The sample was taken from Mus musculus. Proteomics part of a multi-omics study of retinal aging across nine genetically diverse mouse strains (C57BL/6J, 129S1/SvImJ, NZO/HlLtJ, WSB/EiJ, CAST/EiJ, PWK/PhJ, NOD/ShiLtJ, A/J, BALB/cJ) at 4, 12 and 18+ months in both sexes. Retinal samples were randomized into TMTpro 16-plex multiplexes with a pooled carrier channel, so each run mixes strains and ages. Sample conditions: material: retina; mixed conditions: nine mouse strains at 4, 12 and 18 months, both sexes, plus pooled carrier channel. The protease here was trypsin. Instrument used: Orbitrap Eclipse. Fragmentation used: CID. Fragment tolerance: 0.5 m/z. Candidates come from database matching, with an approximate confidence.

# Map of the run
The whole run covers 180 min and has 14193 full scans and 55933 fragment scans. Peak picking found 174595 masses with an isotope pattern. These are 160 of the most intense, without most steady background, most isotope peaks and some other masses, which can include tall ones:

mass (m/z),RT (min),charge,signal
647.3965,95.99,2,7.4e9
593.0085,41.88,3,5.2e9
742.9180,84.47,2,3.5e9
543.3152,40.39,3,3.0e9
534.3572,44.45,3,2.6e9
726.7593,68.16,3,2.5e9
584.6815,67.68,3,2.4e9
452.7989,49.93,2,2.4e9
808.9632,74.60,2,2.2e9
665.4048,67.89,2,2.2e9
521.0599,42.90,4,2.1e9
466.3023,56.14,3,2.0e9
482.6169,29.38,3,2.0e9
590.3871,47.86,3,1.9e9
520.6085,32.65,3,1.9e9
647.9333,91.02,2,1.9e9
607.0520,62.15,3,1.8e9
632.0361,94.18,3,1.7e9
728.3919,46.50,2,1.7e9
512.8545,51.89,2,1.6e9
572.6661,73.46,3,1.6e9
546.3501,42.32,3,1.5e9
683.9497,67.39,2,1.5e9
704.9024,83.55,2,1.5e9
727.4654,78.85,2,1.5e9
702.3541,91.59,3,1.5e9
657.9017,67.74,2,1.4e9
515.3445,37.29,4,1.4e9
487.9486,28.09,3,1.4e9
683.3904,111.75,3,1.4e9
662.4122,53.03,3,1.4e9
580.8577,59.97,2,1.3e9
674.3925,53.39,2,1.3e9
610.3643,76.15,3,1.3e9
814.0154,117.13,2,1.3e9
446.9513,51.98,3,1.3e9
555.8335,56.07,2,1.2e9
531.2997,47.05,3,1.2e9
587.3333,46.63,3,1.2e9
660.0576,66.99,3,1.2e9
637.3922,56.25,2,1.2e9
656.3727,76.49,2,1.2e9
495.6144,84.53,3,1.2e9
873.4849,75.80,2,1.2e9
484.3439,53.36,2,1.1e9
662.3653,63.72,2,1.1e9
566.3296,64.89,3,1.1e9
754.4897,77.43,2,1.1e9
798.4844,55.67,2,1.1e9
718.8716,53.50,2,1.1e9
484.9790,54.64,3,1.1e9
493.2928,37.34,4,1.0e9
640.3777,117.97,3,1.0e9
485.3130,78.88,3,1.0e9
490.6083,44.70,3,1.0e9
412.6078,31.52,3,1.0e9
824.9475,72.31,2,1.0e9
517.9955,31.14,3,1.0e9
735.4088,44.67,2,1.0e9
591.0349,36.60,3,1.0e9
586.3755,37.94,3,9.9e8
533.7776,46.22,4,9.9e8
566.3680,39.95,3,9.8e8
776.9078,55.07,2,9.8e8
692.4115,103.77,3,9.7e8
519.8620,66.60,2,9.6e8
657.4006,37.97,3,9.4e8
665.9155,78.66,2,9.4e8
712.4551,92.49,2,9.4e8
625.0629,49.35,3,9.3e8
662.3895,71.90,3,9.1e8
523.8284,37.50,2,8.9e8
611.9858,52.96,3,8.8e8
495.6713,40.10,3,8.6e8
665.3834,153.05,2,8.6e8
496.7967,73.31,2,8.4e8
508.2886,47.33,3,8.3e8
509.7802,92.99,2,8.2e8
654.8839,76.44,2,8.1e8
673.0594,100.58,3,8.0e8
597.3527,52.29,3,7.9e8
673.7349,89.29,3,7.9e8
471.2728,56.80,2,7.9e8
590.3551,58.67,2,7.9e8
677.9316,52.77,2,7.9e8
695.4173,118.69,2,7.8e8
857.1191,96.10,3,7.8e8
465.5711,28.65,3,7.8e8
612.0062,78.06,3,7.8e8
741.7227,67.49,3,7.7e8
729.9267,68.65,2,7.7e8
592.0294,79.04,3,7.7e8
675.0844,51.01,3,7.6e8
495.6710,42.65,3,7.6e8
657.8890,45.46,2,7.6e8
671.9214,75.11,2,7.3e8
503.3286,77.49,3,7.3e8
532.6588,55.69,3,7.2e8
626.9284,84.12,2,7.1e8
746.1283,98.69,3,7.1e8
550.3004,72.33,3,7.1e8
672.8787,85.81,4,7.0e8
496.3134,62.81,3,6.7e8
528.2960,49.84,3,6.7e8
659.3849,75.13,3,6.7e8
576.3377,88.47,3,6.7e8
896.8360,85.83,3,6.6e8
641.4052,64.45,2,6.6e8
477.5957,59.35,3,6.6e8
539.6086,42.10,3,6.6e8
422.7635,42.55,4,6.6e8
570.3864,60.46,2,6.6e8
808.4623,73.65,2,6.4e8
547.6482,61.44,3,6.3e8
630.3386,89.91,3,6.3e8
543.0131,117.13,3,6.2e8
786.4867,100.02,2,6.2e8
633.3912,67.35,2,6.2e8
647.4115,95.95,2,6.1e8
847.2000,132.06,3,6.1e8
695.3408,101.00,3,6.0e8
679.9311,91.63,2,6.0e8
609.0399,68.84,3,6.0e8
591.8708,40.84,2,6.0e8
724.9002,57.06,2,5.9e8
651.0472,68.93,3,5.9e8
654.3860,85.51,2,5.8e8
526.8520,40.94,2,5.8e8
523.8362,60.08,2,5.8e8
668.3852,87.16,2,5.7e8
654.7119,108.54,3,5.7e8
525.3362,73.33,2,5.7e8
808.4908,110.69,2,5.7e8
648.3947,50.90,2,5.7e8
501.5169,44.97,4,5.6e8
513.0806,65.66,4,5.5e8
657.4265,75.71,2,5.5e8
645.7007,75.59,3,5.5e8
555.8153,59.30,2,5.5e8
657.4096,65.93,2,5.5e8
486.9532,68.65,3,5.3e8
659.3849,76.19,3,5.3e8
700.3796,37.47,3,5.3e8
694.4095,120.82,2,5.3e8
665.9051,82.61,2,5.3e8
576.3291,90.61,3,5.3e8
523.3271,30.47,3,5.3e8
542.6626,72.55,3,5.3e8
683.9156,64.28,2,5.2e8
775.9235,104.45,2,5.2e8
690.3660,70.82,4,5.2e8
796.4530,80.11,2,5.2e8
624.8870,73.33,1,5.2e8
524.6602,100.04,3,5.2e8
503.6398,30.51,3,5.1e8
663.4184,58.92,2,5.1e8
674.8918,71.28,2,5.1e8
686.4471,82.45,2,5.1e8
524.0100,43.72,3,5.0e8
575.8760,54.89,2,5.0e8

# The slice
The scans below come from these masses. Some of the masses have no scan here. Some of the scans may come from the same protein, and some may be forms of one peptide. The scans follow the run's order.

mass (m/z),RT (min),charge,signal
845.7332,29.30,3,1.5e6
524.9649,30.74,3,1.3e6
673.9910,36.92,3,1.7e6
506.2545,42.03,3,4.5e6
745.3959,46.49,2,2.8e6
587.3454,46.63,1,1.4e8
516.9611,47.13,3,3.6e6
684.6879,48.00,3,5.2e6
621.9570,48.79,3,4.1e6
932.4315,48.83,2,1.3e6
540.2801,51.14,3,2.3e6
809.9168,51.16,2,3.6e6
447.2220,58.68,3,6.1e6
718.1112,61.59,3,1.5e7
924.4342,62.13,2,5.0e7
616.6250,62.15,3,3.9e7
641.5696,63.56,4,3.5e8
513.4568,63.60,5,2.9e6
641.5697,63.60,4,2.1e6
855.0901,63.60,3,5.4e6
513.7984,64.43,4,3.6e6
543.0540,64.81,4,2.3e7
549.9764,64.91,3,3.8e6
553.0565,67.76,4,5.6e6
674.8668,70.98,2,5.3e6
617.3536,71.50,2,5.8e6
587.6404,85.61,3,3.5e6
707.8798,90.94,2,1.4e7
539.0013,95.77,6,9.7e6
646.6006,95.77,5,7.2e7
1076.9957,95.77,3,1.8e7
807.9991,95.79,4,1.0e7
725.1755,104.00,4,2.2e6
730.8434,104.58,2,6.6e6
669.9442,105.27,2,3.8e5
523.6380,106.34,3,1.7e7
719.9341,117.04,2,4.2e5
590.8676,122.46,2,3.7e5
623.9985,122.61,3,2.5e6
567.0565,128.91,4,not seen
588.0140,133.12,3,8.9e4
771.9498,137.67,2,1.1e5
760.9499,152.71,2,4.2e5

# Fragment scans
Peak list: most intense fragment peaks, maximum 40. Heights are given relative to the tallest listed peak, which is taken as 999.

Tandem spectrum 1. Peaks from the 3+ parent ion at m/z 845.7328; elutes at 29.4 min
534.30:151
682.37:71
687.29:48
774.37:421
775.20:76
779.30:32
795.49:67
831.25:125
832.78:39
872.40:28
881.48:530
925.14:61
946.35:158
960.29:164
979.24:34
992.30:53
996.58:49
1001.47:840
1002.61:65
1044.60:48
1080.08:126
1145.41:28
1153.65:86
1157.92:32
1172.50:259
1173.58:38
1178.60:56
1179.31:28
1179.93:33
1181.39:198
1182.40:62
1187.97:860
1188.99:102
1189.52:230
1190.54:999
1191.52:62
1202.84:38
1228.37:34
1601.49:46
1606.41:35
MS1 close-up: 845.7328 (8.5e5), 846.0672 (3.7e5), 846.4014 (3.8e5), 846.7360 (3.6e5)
Ranked matches: {"[+304.2071]-GGDTGSGC[+57.0215]GPGRPEGDSAPAATTR": "probable"}
From: VCP nuclear cofactor family member 1 (Vcf1, A2A6P4)
Peak annotations: 687.29: y7; 774.37: y8; 946.35: y10; 1172.50: y12; 1001.47: y21^2; 534.30: b3; 779.30: b6; 682.37: b12^2; 795.49: b14^2; 881.48: b16^2; 925.14: b17^2; 960.29: b18^2; 1044.60: b20^2; 1080.08: b21^2; 1181.39: b23^2; 1189.52: b11-H2O; 775.20: y8 isotope; 1173.58: y12 isotope

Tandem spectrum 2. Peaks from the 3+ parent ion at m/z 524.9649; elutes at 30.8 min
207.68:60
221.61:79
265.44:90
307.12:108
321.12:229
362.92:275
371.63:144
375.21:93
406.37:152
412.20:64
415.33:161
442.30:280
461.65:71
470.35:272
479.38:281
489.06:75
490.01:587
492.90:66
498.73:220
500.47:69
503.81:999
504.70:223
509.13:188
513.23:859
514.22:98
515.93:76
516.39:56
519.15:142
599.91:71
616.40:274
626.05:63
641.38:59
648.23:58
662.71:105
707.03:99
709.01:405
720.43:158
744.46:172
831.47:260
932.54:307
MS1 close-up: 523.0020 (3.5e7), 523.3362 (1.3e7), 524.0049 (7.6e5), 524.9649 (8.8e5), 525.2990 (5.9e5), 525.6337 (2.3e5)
Ranked matches: {"[+304.2071]-HAQTSQIQSIR": "secure"}
From: Beta-crystallin A1 (Cryba1, P02525)
Peak annotations: 375.21: y3; 616.40: y5; 744.46: y6; 831.47: y7; 932.54: y8; 442.30: b1; 221.61: b1^2; 513.23: b2; 641.38: b3; 321.12: b3^2; 415.33: b5^2; 479.38: b6^2; 599.91: b8^2; 406.37: b5-H2O^2; 470.35: b6-H2O^2; 519.15: parent-H2O^3; 514.22: b2 isotope

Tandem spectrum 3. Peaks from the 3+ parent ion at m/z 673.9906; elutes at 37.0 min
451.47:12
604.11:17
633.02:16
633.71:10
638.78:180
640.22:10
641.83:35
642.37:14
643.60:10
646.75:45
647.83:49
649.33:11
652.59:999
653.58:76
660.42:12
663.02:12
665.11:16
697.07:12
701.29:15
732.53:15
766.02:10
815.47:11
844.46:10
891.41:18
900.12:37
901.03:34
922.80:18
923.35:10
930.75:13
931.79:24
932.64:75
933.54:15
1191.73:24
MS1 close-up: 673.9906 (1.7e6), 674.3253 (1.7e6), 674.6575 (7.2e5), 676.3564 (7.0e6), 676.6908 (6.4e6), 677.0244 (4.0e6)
Ranked matches: {"[+304.2071]-RM[+15.9949]EFTSSC[+57.0215]PNVSER": "probable"}
From: Beta-crystallin A1 (Cryba1, P02525)
Peak annotations: none

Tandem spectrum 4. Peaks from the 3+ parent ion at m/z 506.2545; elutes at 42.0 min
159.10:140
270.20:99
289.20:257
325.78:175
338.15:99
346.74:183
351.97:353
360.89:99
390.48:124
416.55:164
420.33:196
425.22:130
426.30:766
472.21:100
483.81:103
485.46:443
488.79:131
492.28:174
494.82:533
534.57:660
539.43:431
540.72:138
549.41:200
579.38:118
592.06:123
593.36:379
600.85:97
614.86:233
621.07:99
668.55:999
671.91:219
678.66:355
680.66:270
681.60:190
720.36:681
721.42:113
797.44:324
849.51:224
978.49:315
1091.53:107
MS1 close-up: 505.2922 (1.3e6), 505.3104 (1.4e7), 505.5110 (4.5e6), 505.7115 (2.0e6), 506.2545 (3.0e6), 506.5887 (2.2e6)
Ranked matches: {"[+304.2071]-DNWEELHNR": "secure"}
From: Puromycin-sensitive aminopeptidase (Npepps, Q11011)
Peak annotations: 289.20: y2; 426.30: y3; 539.43: y4; 270.20: y4^2; 668.55: y5; 797.44: y6; 492.28: y7^2; 549.41: y8^2; 420.33: b1; 720.36: b3; 849.51: b4; 425.22: b4^2; 978.49: b5; 1091.53: b6; 614.86: b7^2; 671.91: b8^2; 325.78: y5-H2O^2; 390.48: y6-H2O^2; 416.55: b4-H2O^2; 159.10: imm W; 721.42: b3 isotope

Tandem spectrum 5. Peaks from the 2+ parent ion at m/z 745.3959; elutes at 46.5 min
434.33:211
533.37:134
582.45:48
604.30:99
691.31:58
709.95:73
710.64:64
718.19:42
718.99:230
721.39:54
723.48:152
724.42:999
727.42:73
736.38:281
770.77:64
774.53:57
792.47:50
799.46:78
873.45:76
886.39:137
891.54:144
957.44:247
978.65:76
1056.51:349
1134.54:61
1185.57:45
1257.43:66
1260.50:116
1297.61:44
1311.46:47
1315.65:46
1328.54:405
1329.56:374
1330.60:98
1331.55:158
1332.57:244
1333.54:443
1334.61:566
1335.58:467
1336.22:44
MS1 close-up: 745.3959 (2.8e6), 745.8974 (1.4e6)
Ranked matches: {"[+304.2071]-EVASTVSSSYR": "secure"}
From: Microtubule-associated protein 6 (Map6, Q7TSJ2)
Peak annotations: 799.46: y7; 886.39: y8; 957.44: y9; 1056.51: y10; 434.33: b1; 533.37: b2; 604.30: b3; 691.31: b4; 792.47: b5; 891.54: b6; 978.65: b7; 1315.65: b10; 582.45: y5-NH3; 774.53: b5-H2O; 873.45: b6-H2O; 1134.54: b9-H2O; 1297.61: b10-H2O; 736.38: parent-H2O^2

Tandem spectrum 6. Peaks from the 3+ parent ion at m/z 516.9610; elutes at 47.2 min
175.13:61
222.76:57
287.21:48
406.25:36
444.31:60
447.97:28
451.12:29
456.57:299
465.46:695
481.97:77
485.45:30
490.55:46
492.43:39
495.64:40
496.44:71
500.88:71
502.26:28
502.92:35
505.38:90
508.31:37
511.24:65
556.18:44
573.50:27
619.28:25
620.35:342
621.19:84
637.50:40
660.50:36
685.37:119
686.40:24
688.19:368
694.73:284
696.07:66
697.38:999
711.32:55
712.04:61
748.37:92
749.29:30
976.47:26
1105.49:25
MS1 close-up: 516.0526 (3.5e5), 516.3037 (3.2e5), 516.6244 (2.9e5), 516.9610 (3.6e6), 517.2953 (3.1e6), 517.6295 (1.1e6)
Ranked matches: {"[+304.2071]-TVDQVEELRR": "secure"}
From: Cytoplasmic dynein 1 heavy chain 1 (Dync1h1, Q9JHU4)
Peak annotations: 175.13: y1; 444.31: y3; 222.76: y3^2; 287.21: y4^2; 465.46: y7^2; 406.25: b1; 505.38: b2; 620.35: b3; 748.37: b4; 976.47: b6; 1105.49: b7; 688.19: b9^2; 685.37: y5-NH3; 456.57: y7-H2O^2 or y7-NH3^2; 621.19: b3 isotope; 686.40: y5-NH3 isotope; 749.29: b4 isotope

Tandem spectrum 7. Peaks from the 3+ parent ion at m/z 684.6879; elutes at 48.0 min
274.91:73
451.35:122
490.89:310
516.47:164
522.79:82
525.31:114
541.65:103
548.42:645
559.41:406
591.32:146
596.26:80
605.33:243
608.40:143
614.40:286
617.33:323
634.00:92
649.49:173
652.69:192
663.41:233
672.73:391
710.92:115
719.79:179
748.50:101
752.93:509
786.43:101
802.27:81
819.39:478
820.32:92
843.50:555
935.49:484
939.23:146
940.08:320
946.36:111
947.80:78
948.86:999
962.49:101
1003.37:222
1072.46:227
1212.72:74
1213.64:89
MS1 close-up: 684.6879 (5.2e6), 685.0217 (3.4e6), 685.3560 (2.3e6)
Ranked matches: {"[+304.2071]-ILEC[+57.0215]DHHGGDYK[+304.2071]": "secure"}
From: Beta-crystallin A1 (Cryba1, P02525)
Peak annotations: 451.35: y1; 614.40: y2; 786.43: y4; 843.50: y5; 490.89: y6^2; 559.41: y7^2; 935.49: b5; 1072.46: b6; 605.33: b7^2; 634.00: b8^2; 719.79: b10^2; 962.49: y6-H2O; 710.92: b10-H2O^2

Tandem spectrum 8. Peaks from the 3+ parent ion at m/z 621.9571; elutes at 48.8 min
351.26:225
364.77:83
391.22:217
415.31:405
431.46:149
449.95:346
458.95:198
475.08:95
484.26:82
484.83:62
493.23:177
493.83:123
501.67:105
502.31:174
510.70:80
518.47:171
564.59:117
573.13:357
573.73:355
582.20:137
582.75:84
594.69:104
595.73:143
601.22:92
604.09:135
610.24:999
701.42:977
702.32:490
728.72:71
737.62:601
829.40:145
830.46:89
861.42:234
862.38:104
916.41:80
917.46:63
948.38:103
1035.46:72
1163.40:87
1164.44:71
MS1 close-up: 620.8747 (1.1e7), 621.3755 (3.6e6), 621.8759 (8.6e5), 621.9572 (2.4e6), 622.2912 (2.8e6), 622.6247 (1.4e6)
Ranked matches: {"[+304.2071]-M[+15.9949]EFTSSC[+57.0215]PNVSER": "secure"}
From: Beta-crystallin A1 (Cryba1, P02525)
Peak annotations: 391.22: y3; 701.42: y6; 351.26: y6^2; 861.42: y7; 431.46: y7^2; 948.38: y8; 475.08: y8^2; 1035.46: y9; 518.47: y9^2; 364.77: b3^2; 829.40: b4; 415.31: b4^2; 916.41: b5; 502.31: b6^2; 1163.40: b7; 582.20: b7^2; 737.62: b10^2; 493.23: b6-H2O^2; 573.13: b7-H2O^2; 702.32: y6 isotope; 830.46: b4 isotope; 862.38: y7 isotope; 1164.44: b7 isotope

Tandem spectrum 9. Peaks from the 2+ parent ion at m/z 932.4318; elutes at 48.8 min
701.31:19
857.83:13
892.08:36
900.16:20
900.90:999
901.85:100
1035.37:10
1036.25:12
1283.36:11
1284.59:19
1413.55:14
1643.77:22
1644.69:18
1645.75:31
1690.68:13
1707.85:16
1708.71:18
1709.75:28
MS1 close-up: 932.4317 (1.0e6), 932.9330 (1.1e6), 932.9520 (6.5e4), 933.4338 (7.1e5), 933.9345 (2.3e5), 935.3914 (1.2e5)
Ranked matches: {"[+304.2071]-M[+15.9949]EFTSSC[+57.0215]PNVSER": "probable"}
From: Beta-crystallin A1 (Cryba1, P02525)
Peak annotations: none

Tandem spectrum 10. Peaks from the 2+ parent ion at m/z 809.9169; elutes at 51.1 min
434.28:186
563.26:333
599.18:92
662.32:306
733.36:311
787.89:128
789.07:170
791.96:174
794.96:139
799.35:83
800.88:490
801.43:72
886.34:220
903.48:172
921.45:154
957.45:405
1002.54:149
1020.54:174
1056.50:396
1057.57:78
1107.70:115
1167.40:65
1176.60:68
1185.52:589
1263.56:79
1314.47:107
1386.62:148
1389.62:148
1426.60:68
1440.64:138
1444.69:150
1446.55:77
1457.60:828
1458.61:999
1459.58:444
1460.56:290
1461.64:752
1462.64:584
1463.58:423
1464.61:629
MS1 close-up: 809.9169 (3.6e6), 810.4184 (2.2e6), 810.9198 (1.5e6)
Relative to scan 5, the neutral mass is about 129.04 Da heavier. Recurring here: that scan's b1, y7, y8, y9 and y10. Shifted by that mass: that scan's b2 to 662.32 (b3 here), b3 to 733.36 (b4 here), b5 to 921.45 (b6 here), b6 to 1020.54 (b7 here), b7 to 1107.70 (b8 here).
Ranked matches: {"[+304.2071]-EEVASTVSSSYR": "secure"}
From: Microtubule-associated protein 6 (Map6, Q7TSJ2)
Peak annotations: 599.18: y5; 799.35: y7; 886.34: y8; 957.45: y9; 1056.50: y10; 1185.52: y11; 434.28: b1; 563.26: b2; 662.32: b3; 733.36: b4; 921.45: b6; 1020.54: b7; 1107.70: b8; 1444.69: b11; 1167.40: y11-H2O; 903.48: b6-H2O; 1002.54: b7-H2O; 1176.60: b9-H2O; 1263.56: b10-H2O; 1426.60: b11-H2O; 800.88: parent-H2O^2; 1057.57: y10 isotope

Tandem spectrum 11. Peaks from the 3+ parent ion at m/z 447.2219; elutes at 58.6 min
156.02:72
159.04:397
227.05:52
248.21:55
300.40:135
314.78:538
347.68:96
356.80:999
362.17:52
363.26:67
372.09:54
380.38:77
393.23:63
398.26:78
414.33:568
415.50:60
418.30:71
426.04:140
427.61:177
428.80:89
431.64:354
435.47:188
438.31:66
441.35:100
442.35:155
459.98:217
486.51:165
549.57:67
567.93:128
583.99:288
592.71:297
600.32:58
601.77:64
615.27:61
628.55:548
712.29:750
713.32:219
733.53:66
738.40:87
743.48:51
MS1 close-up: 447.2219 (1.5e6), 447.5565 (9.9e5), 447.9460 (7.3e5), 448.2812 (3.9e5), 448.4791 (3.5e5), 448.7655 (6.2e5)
Ranked matches: {"[+304.2071]-HWPEWGSH": "secure"}
From: Beta-crystallin A1 (Cryba1, P02525)
Peak annotations: 156.02: y1; 300.40: y3; 486.51: y4; 615.27: y5; 712.29: y6; 356.80: y6^2; 442.35: b1; 628.55: b2; 314.78: b2^2; 549.57: b6^2; 583.99: b7-H2O^2; 414.33: a1; 159.04: imm W; 713.32: y6 isotope

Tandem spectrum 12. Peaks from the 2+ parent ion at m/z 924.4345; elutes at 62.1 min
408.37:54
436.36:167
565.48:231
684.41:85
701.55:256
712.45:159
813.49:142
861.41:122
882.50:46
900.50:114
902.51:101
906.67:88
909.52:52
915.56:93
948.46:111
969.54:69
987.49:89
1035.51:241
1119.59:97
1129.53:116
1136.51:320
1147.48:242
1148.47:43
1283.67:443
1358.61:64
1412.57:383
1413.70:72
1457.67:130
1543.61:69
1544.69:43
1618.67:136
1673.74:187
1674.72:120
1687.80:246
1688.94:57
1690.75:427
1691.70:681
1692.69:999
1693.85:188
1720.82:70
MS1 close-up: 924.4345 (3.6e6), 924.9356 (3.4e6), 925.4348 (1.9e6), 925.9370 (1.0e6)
Compared with scan 8, this peptide measures about 16.00 Da lighter. Shared peaks include scan 8's y6, y7, y8 and y9. Moved by the same mass: scan 8's b4 to 813.49, b5 to 900.50, b7 to 1147.48.
Ranked matches: {"[+304.2071]-MEFTSSC[+57.0215]PNVSER": "secure"}
From: Beta-crystallin A1 (Cryba1, P02525)
Peak annotations: 701.55: y6; 861.41: y7; 948.46: y8; 1035.51: y9; 1136.51: y10; 1283.67: y11; 1412.57: y12; 436.36: b1; 565.48: b2; 712.45: b3; 813.49: b4; 900.50: b5; 987.49: b6; 1147.48: b7; 1358.61: b9; 1457.67: b10; 1673.74: b12; 882.50: b5-H2O; 969.54: b6-H2O; 1129.53: b7-H2O; 408.37: a1; 684.41: a3; 1119.59: a7 or y10-NH3; 915.56: parent-H2O^2; 1148.47: b7 isotope; 1413.70: y12 isotope; 1674.72: b12 isotope

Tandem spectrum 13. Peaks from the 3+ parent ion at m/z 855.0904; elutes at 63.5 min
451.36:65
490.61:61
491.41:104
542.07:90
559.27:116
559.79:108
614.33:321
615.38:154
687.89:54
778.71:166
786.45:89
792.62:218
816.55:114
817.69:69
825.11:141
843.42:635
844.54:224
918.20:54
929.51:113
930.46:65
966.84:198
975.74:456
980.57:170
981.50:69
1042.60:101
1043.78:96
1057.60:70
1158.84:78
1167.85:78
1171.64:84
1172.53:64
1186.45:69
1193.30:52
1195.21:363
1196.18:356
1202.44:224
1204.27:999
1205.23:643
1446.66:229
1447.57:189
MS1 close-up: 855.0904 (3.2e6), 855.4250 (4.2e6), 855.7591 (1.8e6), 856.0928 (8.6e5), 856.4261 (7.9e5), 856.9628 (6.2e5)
Relative to scan 7, this peptide measures about 511.21 Da heavier. The peaks in common include that scan's y1, y2, y4, y5 and y7^2. Shifted by that mass, divided by the ion's charge: scan 7's b5 to 1446.66 (b9 here), b10^2 to 975.74 (b14^2 here).
Ranked matches: {"[+304.2071]-GYQYILEC[+57.0215]DHHGGDYK[+304.2071]": "secure"}
From: Beta-crystallin A1 (Cryba1, P02525)
Peak annotations: 451.36: y1; 614.33: y2; 786.45: y4; 843.42: y5; 980.57: y6; 559.27: y7^2; 816.55: b4; 929.51: b5; 1042.60: b6; 1171.64: b7; 1446.66: b9; 792.62: b10^2; 918.20: b13^2; 975.74: b14^2; 687.89: y9-H2O^2; 966.84: b14-H2O^2 or b14-NH3^2; 615.38: y2 isotope; 817.69: b4 isotope; 844.54: y5 isotope; 930.46: b5 isotope; 981.50: y6 isotope; 1172.53: b7 isotope; 1447.57: b9 isotope

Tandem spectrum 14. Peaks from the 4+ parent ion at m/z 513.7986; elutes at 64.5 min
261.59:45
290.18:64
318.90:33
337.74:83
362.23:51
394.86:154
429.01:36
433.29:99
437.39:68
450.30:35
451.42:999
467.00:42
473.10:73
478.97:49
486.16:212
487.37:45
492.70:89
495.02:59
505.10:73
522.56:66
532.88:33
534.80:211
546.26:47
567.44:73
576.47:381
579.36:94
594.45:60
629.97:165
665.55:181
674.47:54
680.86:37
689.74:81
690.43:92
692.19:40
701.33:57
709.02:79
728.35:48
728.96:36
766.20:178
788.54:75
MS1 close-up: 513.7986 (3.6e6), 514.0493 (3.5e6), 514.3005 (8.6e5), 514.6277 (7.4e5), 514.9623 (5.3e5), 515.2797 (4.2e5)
Ranked matches: {"[+304.2071]-QLQNISQAAASGGAK[+304.2071]": "secure"}
From: Cytoplasmic dynein 1 heavy chain 1 (Dync1h1, Q9JHU4)
Peak annotations: 451.42: y1; 522.56: y2; 579.36: y3; 532.88: y9^2; 576.47: y10^2; 689.74: y12^2; 674.47: b3; 337.74: b3^2; 788.54: b4; 394.86: b4^2; 594.45: b8^2; 629.97: b9^2; 665.55: b10^2; 709.02: b11^2; 766.20: b13^2; 433.29: b1 or y7^2

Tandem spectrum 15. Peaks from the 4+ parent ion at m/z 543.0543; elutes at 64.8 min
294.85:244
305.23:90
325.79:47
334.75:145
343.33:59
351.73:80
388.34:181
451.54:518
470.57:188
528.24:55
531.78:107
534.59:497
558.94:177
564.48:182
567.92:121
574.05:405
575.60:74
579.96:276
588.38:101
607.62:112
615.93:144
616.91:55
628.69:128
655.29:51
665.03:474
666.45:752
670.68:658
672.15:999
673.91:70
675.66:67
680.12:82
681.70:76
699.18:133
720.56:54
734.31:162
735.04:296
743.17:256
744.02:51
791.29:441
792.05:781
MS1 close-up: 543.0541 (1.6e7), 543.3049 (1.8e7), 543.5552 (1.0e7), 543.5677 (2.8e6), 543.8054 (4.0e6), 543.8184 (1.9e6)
Ranked matches: {"[+304.2071]-LMSFRPIC[+57.0215]SANHK[+304.2071]": "secure"}
From: Beta-crystallin A1 (Cryba1, P02525)
Peak annotations: 451.54: y1; 588.38: y2; 294.85: y2^2; 351.73: y3^2; 615.93: y8^2; 470.57: b5^2; 575.60: b7^2; 655.29: b8^2; 699.18: b9^2; 734.31: b10^2; 791.29: b11^2; 574.05: b12^3

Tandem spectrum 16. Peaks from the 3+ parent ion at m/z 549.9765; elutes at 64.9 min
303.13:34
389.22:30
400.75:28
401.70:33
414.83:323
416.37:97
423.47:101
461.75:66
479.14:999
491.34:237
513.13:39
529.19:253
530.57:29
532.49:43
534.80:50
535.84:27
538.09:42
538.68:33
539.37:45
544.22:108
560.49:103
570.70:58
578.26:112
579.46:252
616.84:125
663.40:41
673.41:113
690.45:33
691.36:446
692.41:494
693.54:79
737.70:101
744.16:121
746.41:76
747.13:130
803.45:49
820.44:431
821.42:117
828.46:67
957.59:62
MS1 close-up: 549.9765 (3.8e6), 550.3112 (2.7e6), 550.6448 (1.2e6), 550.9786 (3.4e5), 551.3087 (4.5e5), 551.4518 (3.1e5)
Ranked matches: {"[+304.2071]-ADSIHQYLLQR": "secure"}
From: Puromycin-sensitive aminopeptidase (Npepps, Q11011)
Peak annotations: 303.13: y2; 416.37: y3; 529.19: y4; 692.41: y5; 820.44: y6; 957.59: y7; 579.46: y9^2; 491.34: b2; 578.26: b3; 691.36: b4; 828.46: b5; 414.83: b5^2; 560.49: b7^2; 616.84: b8^2; 737.70: b10^2; 803.45: y6-NH3; 663.40: a4; 479.14: y7^2 or b6^2; 673.41: b9^2 or b4-H2O; 544.22: parent-H2O^3; 693.54: y5 isotope; 821.42: y6 isotope

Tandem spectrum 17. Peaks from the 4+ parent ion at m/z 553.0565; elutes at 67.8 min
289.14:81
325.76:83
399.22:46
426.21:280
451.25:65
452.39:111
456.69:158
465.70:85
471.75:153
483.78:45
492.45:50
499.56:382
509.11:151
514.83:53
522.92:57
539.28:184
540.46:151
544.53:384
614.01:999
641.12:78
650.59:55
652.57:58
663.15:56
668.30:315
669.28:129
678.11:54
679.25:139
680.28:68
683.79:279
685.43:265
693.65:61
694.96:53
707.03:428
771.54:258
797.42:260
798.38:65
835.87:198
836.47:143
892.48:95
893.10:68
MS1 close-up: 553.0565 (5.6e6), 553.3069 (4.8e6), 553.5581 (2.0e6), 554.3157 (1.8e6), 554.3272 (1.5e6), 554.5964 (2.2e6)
Against scan 4, the neutral mass is about 692.46 Da heavier. Shared peaks include scan 4's y2, y3, y4, y5, y6 and y7^2. Shifted by that mass, divided by the ion's charge: that scan's b4^2 to 771.54 (b7^2 here).
Ranked matches: {"[+304.2071]-FIK[+304.2071]DNWEELHNR": "secure"}
From: Puromycin-sensitive aminopeptidase (Npepps, Q11011)
Peak annotations: 289.14: y2; 426.21: y3; 539.28: y4; 668.30: y5; 797.42: y6; 399.22: y6^2; 492.45: y7^2; 452.39: b1; 499.56: b3^2; 614.01: b5^2; 707.03: b6^2; 771.54: b7^2; 835.87: b8^2; 892.48: b9^2; 679.25: b11^3; 669.28: y5 isotope; 798.38: y6 isotope

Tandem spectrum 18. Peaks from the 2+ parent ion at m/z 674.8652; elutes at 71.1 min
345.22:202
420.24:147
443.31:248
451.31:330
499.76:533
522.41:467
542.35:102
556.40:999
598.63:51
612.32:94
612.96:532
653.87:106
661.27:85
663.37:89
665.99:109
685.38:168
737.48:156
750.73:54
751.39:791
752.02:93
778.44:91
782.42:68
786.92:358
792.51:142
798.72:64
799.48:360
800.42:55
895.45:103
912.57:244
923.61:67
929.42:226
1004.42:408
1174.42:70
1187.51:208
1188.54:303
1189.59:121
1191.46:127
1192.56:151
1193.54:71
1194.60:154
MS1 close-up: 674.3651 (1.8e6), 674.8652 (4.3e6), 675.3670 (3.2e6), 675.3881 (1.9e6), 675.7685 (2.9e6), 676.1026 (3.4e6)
Ranked matches: {"[+304.2071]-DIQMPDGIR": "probable"}
From: Cytoplasmic dynein 1 heavy chain 1 (Dync1h1, Q9JHU4)
Peak annotations: 345.22: y3; 929.42: y8; 420.24: b1; 661.27: b3; 792.51: b4; 1004.42: b6; 1174.42: b8; 443.31: y4-NH3; 665.99: parent-H2O^2

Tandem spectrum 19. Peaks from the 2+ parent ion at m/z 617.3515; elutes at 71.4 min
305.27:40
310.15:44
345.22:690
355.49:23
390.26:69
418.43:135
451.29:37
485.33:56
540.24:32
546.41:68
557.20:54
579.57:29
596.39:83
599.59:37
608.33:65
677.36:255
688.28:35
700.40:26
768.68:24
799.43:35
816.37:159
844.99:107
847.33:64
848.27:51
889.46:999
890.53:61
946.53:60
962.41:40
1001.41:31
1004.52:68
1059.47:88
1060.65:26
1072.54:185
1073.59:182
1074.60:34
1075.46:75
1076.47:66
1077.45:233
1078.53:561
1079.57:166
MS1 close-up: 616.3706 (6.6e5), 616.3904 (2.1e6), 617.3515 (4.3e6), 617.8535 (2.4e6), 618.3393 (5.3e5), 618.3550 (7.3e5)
Relative to scan 18, the neutral mass is about 115.03 Da lighter. Shared peaks include scan 18's y3. Moved by the same mass: scan 18's b3 to 546.41 (b2 here), b4 to 677.36 (b3 here), b6 to 889.46 (b5 here), b8 to 1059.47 (b7 here).
Ranked matches: {"[+304.2071]-IQMPDGIR": "secure"}
From: Cytoplasmic dynein 1 heavy chain 1 (Dync1h1, Q9JHU4)
Peak annotations: 345.22: y3; 557.20: y5; 688.28: y6; 816.37: y7; 418.43: b1; 546.41: b2; 677.36: b3; 889.46: b5; 946.53: b6; 1059.47: b7; 540.24: y5-NH3; 799.43: y7-NH3; 390.26: a1; 608.33: parent-H2O^2; 890.53: b5 isotope; 1060.65: b7 isotope

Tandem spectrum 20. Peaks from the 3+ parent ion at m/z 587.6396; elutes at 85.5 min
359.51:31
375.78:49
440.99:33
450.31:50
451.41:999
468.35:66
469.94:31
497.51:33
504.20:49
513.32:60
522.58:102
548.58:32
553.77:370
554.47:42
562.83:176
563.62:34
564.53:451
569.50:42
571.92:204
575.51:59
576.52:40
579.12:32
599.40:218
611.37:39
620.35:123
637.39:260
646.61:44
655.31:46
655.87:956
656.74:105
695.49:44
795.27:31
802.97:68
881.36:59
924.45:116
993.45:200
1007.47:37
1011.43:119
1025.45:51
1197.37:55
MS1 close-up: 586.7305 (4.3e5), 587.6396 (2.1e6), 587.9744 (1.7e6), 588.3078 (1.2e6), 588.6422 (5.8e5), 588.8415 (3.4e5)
Ranked matches: no peptide assigned

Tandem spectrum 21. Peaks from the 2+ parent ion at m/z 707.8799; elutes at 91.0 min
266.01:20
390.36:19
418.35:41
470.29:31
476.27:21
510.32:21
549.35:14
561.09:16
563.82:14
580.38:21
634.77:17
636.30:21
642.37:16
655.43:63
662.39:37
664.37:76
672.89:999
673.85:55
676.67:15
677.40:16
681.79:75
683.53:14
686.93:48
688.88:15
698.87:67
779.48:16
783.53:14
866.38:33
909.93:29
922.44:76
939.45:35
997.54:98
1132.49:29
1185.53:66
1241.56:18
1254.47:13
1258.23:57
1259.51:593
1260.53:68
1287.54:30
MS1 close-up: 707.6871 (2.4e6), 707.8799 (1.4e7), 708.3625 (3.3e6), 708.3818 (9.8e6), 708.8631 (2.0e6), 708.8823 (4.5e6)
Ranked matches: {"[+304.2071]-LMSFRPIC[+57.0215]S": "secure"}
From: Beta-crystallin A1 (Cryba1, P02525)
Peak annotations: 476.27: y4; 866.38: y7; 997.54: y8; 418.35: b1; 549.35: b2; 636.30: b3; 783.53: b4; 939.45: b5; 470.29: b5^2; 655.43: b8^2; 922.44: b5-NH3; 1132.49: b7-NH3; 698.87: parent-H2O^2

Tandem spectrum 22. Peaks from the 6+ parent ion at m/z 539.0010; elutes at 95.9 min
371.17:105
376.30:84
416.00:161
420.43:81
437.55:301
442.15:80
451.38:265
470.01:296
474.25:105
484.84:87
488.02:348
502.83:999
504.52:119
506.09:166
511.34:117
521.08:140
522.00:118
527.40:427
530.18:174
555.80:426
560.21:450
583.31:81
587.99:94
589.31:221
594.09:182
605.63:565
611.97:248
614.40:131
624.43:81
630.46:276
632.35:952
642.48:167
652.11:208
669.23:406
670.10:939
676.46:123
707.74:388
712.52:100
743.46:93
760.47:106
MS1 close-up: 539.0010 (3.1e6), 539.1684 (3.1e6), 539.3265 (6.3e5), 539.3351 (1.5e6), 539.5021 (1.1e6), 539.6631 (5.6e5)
Ranked matches: {"[+304.2071]-K[+304.2071]K[+304.2071]PAGPSVSELIVQAVSSSK[+304.2071]": "probable"}
From: Histone H1.1 (H1-1, P43275)
Peak annotations: 451.38: y1; 712.52: y4; 632.35: b10^3; 707.74: b12^3

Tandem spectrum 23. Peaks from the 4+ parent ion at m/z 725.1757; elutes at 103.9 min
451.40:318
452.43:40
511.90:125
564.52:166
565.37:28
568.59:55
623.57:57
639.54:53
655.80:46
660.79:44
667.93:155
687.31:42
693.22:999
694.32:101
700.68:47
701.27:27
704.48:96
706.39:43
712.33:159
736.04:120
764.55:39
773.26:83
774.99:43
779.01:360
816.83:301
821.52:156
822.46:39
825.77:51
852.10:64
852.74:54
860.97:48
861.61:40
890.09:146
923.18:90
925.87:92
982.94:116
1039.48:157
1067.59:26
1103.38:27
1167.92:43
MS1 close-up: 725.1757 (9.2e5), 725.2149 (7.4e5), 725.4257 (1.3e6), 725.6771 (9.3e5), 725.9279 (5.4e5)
Ranked matches: {"[+304.2071]-ADK[+304.2071]VPSLTQTAENIGAELK[+304.2071]": "secure"}
From: Proton-coupled zinc antiporter SLC30A9, mitochondrial (Slc30a9, B2RU82)
Peak annotations: 451.40: y1; 564.52: y2; 693.22: y3; 764.55: y4; 821.52: y5; 890.09: y14^2; 511.90: b4^2; 774.99: b9^2; 825.77: b10^2; 860.97: b11^2; 925.87: b12^2; 982.94: b13^2; 1039.48: b14^2; 1067.59: b15^2; 1103.38: b16^2; 1167.92: b17^2; 852.10: b11-H2O^2; 452.43: y1 isotope; 565.37: y2 isotope; 694.32: y3 isotope; 822.46: y5 isotope

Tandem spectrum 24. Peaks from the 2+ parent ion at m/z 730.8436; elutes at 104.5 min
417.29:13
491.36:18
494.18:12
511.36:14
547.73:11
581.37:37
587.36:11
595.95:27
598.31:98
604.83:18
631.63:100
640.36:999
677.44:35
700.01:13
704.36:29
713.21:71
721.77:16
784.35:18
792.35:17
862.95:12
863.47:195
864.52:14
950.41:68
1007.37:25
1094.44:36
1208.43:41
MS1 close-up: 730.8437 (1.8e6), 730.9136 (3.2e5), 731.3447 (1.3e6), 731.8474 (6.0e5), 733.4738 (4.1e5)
Ranked matches: {"[+304.2071]-WDAWSGSNAY": "secure"}
From: Beta-crystallin A1 (Cryba1, P02525)
Peak annotations: 598.31: y6; 677.44: b3; 863.47: b4; 950.41: b5; 1007.37: b6; 1094.44: b7; 1208.43: b8; 581.37: y6-NH3; 864.52: b4 isotope

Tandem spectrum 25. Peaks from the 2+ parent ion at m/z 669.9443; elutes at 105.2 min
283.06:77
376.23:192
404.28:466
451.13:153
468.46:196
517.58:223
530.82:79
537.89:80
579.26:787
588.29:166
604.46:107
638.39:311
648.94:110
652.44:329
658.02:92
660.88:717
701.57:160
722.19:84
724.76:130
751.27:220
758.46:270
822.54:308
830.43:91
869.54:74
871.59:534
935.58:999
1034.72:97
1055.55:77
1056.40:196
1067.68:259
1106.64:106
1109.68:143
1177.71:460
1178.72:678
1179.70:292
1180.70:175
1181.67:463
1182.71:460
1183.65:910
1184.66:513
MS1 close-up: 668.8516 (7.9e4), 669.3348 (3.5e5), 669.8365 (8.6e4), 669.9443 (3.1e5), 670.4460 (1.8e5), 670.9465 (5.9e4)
Ranked matches: {"[+304.2071]-VIALGLPVPR": "secure"}
From: von Willebrand factor A domain-containing protein 8 (Vwa8, Q8CC88)
Peak annotations: 638.39: y6; 822.54: y8; 935.58: y9; 404.28: b1; 588.29: b3; 701.57: b4; 758.46: b5; 871.59: b6; 1067.68: b8; 376.23: a1 or y7^2; 468.46: y9^2 or y4; 660.88: parent-H2O^2

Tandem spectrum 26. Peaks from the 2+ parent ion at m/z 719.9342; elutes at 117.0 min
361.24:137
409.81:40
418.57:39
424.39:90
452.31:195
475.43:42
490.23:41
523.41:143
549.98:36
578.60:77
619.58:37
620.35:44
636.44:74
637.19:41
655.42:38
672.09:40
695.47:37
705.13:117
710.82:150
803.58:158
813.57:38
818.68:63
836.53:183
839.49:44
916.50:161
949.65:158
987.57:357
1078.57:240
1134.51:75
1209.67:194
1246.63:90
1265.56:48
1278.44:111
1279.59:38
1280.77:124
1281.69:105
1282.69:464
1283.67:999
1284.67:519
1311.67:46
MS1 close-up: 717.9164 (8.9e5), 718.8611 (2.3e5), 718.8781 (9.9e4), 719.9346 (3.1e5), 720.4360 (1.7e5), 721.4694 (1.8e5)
Ranked matches: {"[+304.2071]-FAISLIESVR": "secure"}
From: Cytoplasmic dynein 1 heavy chain 1 (Dync1h1, Q9JHU4)
Peak annotations: 361.24: y3; 490.23: y4; 803.58: y7; 916.50: y8; 987.57: y9; 452.31: b1; 523.41: b2; 636.44: b3; 836.53: b5; 949.65: b6; 1078.57: b7; 818.68: b5-H2O; 1246.63: b9-H2O; 424.39: a1; 695.47: a4; 710.82: parent-H2O^2

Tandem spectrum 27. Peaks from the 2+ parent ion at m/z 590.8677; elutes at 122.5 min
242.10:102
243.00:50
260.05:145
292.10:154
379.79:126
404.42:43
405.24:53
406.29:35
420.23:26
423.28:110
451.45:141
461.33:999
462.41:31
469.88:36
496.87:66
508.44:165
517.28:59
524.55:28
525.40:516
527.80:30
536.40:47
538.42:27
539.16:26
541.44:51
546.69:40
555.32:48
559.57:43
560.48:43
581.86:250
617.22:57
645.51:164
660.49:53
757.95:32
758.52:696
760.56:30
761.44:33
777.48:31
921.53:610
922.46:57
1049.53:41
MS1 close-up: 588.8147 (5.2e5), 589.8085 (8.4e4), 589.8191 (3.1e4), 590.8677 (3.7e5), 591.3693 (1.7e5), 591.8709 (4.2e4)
Ranked matches: {"[+304.2071]-VLQLYQI": "secure"}
From: Cytoplasmic dynein 1 heavy chain 1 (Dync1h1, Q9JHU4)
Peak annotations: 260.05: y2; 423.28: y3; 536.40: y4; 777.48: y6; 404.42: b1; 517.28: b2; 645.51: b3; 758.52: b4; 921.53: b5; 1049.53: b6; 242.10: y2-H2O; 405.24: y3-H2O; 760.56: y6-NH3; 581.86: parent-H2O^2; 922.46: b5 isotope

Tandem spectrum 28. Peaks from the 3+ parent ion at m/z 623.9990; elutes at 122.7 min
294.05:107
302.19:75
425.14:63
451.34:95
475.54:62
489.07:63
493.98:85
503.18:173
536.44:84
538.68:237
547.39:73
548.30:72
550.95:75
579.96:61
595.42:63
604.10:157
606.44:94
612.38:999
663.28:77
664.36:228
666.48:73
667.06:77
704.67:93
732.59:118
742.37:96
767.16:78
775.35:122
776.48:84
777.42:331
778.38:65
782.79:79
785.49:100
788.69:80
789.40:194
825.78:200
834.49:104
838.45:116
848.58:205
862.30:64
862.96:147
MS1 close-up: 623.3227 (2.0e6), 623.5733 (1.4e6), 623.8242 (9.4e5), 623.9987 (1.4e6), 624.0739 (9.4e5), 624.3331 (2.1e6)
Ranked matches: {"[+304.2071]-RDSNEDVSDPK[+304.2071]": "favoured"}
From: von Willebrand factor A domain-containing protein 8 (Vwa8, Q8CC88), if the peptide is right
Peak annotations: 451.34: y1; 425.14: y5^2; 547.39: y7^2; 777.42: b4; 604.10: b8^2 or y8^2; 778.38: b4 isotope

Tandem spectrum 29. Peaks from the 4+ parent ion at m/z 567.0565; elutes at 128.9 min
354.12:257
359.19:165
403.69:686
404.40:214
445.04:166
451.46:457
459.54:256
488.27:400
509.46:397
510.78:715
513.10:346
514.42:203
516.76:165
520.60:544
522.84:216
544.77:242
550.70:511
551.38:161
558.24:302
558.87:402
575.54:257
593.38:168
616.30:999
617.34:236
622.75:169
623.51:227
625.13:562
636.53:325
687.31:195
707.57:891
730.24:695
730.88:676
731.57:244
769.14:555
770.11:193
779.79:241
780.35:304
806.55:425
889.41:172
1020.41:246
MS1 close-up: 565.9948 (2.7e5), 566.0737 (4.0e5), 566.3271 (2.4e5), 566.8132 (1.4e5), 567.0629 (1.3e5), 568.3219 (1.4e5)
Ranked matches: {"[+304.2071]-MLSAVSQQVQC[+57.0215]IQEALR": "secure"}
From: Cytoplasmic dynein 1 heavy chain 1 (Dync1h1, Q9JHU4)
Peak annotations: 359.19: y3; 488.27: y4; 616.30: y5; 509.46: y8^2; 558.87: y9^2; 622.75: y10^2; 687.31: y11^2; 730.24: y12^2; 780.35: y13^2; 636.53: b3; 707.57: b4; 806.55: b5; 575.54: b8^2; 625.13: b9^2; 769.14: b11^2; 889.41: y7 or b13^2; 617.34: y5 isotope

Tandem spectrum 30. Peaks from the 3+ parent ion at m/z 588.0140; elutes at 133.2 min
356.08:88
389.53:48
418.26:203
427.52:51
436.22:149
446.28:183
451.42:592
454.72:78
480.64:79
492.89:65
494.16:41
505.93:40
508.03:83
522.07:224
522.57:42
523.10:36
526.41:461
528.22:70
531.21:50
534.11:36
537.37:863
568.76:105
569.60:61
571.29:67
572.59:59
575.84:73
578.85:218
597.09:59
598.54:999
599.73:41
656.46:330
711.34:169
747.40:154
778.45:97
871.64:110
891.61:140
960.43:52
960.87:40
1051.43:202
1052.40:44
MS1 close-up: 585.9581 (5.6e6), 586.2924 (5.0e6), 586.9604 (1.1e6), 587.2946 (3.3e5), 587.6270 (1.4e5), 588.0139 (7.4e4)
Ranked matches: {"[+304.2071]-ISC[+57.0215]LLC[+57.0215]IFK[+304.2071]": "secure"}
From: Inositol 1,4,5-trisphosphate-gated calcium channel ITPR1 (Itpr1, P11881)
Peak annotations: 451.42: y1; 598.54: y2; 711.34: y3; 871.64: y4; 436.22: y4^2; 492.89: y5^2; 418.26: b1; 778.45: b4; 891.61: b5; 446.28: b5^2; 1051.43: b6; 526.41: b6^2; 656.46: b8^2; 599.73: y2 isotope; 1052.40: b6 isotope

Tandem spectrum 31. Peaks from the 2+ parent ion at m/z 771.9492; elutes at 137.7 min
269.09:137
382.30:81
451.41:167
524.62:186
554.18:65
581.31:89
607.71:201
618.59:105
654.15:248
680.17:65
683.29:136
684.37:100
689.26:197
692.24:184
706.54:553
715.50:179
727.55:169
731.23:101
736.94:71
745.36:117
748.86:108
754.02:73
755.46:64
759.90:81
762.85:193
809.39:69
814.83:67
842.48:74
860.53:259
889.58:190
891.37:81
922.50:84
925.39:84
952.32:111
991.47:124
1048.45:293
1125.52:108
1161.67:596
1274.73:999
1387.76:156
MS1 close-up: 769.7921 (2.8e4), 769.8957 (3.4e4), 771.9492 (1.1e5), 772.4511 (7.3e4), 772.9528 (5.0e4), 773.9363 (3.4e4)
Ranked matches: {"[+304.2071]-IAELEMGLLHL": "secure"}
From: Cytoplasmic dynein 1 heavy chain 1 (Dync1h1, Q9JHU4)
Peak annotations: 269.09: y2; 382.30: y3; 683.29: y6; 925.39: y8; 1125.52: y10; 731.23: b4; 860.53: b5; 991.47: b6; 1048.45: b7; 1161.67: b8; 1274.73: b9; 706.54: b10^2; 554.18: y10-H2O^2; 842.48: b5-H2O; 762.85: parent-H2O^2

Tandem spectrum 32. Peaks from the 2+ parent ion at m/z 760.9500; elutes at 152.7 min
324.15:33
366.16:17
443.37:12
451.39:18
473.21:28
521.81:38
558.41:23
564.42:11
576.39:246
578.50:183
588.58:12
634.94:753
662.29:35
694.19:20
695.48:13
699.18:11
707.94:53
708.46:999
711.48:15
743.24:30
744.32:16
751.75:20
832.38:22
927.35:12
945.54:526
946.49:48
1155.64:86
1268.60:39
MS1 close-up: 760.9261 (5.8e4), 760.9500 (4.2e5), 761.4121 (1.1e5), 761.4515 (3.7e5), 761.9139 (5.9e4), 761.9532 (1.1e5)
Ranked matches: {"[+304.2071]-LVAEDIPLLFS": "secure"}
From: Cytoplasmic dynein 1 heavy chain 1 (Dync1h1, Q9JHU4)
Peak annotations: 366.16: y3; 576.39: y5; 832.38: b5; 945.54: b6; 1155.64: b8; 1268.60: b9; 558.41: y5-H2O; 946.49: b6 isotope

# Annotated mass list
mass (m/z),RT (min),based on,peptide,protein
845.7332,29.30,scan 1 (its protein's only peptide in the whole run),[+304.2071]-GGDTGSGC[+57.0215]GPGRPEGDSAPAATTR,Vcf1 (rests on one peptide)
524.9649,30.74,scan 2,[+304.2071]-HAQTSQIQSIR,Cryba1
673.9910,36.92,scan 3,[+304.2071]-RM[+15.9949]EFTSSC[+57.0215]PNVSER,Cryba1
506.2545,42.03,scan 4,[+304.2071]-DNWEELHNR,Npepps
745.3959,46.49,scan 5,[+304.2071]-EVASTVSSSYR,Map6
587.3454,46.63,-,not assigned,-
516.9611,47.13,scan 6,[+304.2071]-TVDQVEELRR,Dync1h1
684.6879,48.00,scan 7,[+304.2071]-ILEC[+57.0215]DHHGGDYK[+304.2071],Cryba1
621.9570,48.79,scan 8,[+304.2071]-M[+15.9949]EFTSSC[+57.0215]PNVSER,Cryba1
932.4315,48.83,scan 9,[+304.2071]-M[+15.9949]EFTSSC[+57.0215]PNVSER,Cryba1
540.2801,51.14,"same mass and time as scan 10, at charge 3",[+304.2071]-EEVASTVSSSYR,Map6
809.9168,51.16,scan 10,[+304.2071]-EEVASTVSSSYR,Map6
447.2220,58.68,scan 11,[+304.2071]-HWPEWGSH,Cryba1
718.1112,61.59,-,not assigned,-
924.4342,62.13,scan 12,[+304.2071]-MEFTSSC[+57.0215]PNVSER,Cryba1
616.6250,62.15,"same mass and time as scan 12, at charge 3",[+304.2071]-MEFTSSC[+57.0215]PNVSER,Cryba1
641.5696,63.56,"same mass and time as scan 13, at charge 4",[+304.2071]-GYQYILEC[+57.0215]DHHGGDYK[+304.2071],Cryba1
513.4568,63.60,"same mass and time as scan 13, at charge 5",[+304.2071]-GYQYILEC[+57.0215]DHHGGDYK[+304.2071],Cryba1
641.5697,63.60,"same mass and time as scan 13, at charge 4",[+304.2071]-GYQYILEC[+57.0215]DHHGGDYK[+304.2071],Cryba1
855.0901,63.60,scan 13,[+304.2071]-GYQYILEC[+57.0215]DHHGGDYK[+304.2071],Cryba1
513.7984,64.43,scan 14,[+304.2071]-QLQNISQAAASGGAK[+304.2071],Dync1h1
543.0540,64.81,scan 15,[+304.2071]-LMSFRPIC[+57.0215]SANHK[+304.2071],Cryba1
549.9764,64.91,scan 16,[+304.2071]-ADSIHQYLLQR,Npepps
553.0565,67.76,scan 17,[+304.2071]-FIK[+304.2071]DNWEELHNR,Npepps
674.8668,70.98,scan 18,[+304.2071]-DIQMPDGIR,Dync1h1
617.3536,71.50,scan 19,[+304.2071]-IQMPDGIR,Dync1h1
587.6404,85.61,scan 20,not assigned,-
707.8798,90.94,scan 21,[+304.2071]-LMSFRPIC[+57.0215]S,Cryba1
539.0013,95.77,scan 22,[+304.2071]-K[+304.2071]K[+304.2071]PAGPSVSELIVQAVSSSK[+304.2071],H1-1
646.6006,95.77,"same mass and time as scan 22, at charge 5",[+304.2071]-K[+304.2071]K[+304.2071]PAGPSVSELIVQAVSSSK[+304.2071],H1-1
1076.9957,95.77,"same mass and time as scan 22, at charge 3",[+304.2071]-K[+304.2071]K[+304.2071]PAGPSVSELIVQAVSSSK[+304.2071],H1-1
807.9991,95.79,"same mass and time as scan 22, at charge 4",[+304.2071]-K[+304.2071]K[+304.2071]PAGPSVSELIVQAVSSSK[+304.2071],H1-1
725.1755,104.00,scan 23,[+304.2071]-ADK[+304.2071]VPSLTQTAENIGAELK[+304.2071],Slc30a9
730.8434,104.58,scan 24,[+304.2071]-WDAWSGSNAY,Cryba1
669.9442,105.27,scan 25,[+304.2071]-VIALGLPVPR,Vwa8
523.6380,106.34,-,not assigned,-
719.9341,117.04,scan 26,[+304.2071]-FAISLIESVR,Dync1h1
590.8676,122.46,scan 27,[+304.2071]-VLQLYQI,Dync1h1
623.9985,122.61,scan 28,[+304.2071]-RDSNEDVSDPK[+304.2071] (uncertain),"Vwa8, if the peptide is right"
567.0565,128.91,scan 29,[+304.2071]-MLSAVSQQVQC[+57.0215]IQEALR,Dync1h1
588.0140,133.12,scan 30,[+304.2071]-ISC[+57.0215]LLC[+57.0215]IFK[+304.2071],Itpr1
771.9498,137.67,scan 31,[+304.2071]-IAELEMGLLHL,Dync1h1
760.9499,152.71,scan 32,[+304.2071]-LVAEDIPLLFS,Dync1h1

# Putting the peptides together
- Scans 2, 3, 7, 8, 9, 11, 12, 13, 15, 21 and 24: 9 peptides of Beta-crystallin A1 (Cryba1, P02525). These scans cover residues 28-41, 79-88, 93-105 and 161-194 of its 198 residues.
- Scans 4, 16 and 17: 3 peptides of Puromycin-sensitive aminopeptidase (Npepps, Q11011). These scans cover residues 831-842 and 903-913 of its 920 residues.
- Scans 5 and 10: 2 peptides of Microtubule-associated protein 6 (Map6, Q7TSJ2). These scans cover residues 420-431 of its 906 residues.
- Scans 6, 14, 18, 19, 26, 27, 29, 31 and 32: 9 peptides of Cytoplasmic dynein 1 heavy chain 1 (Dync1h1, Q9JHU4). These scans cover residues 184-194, 775-784, 1965-1981, 2147-2157, 2205-2211, 3209-3218, 4291-4299 and 4486-4500 of its 4644 residues.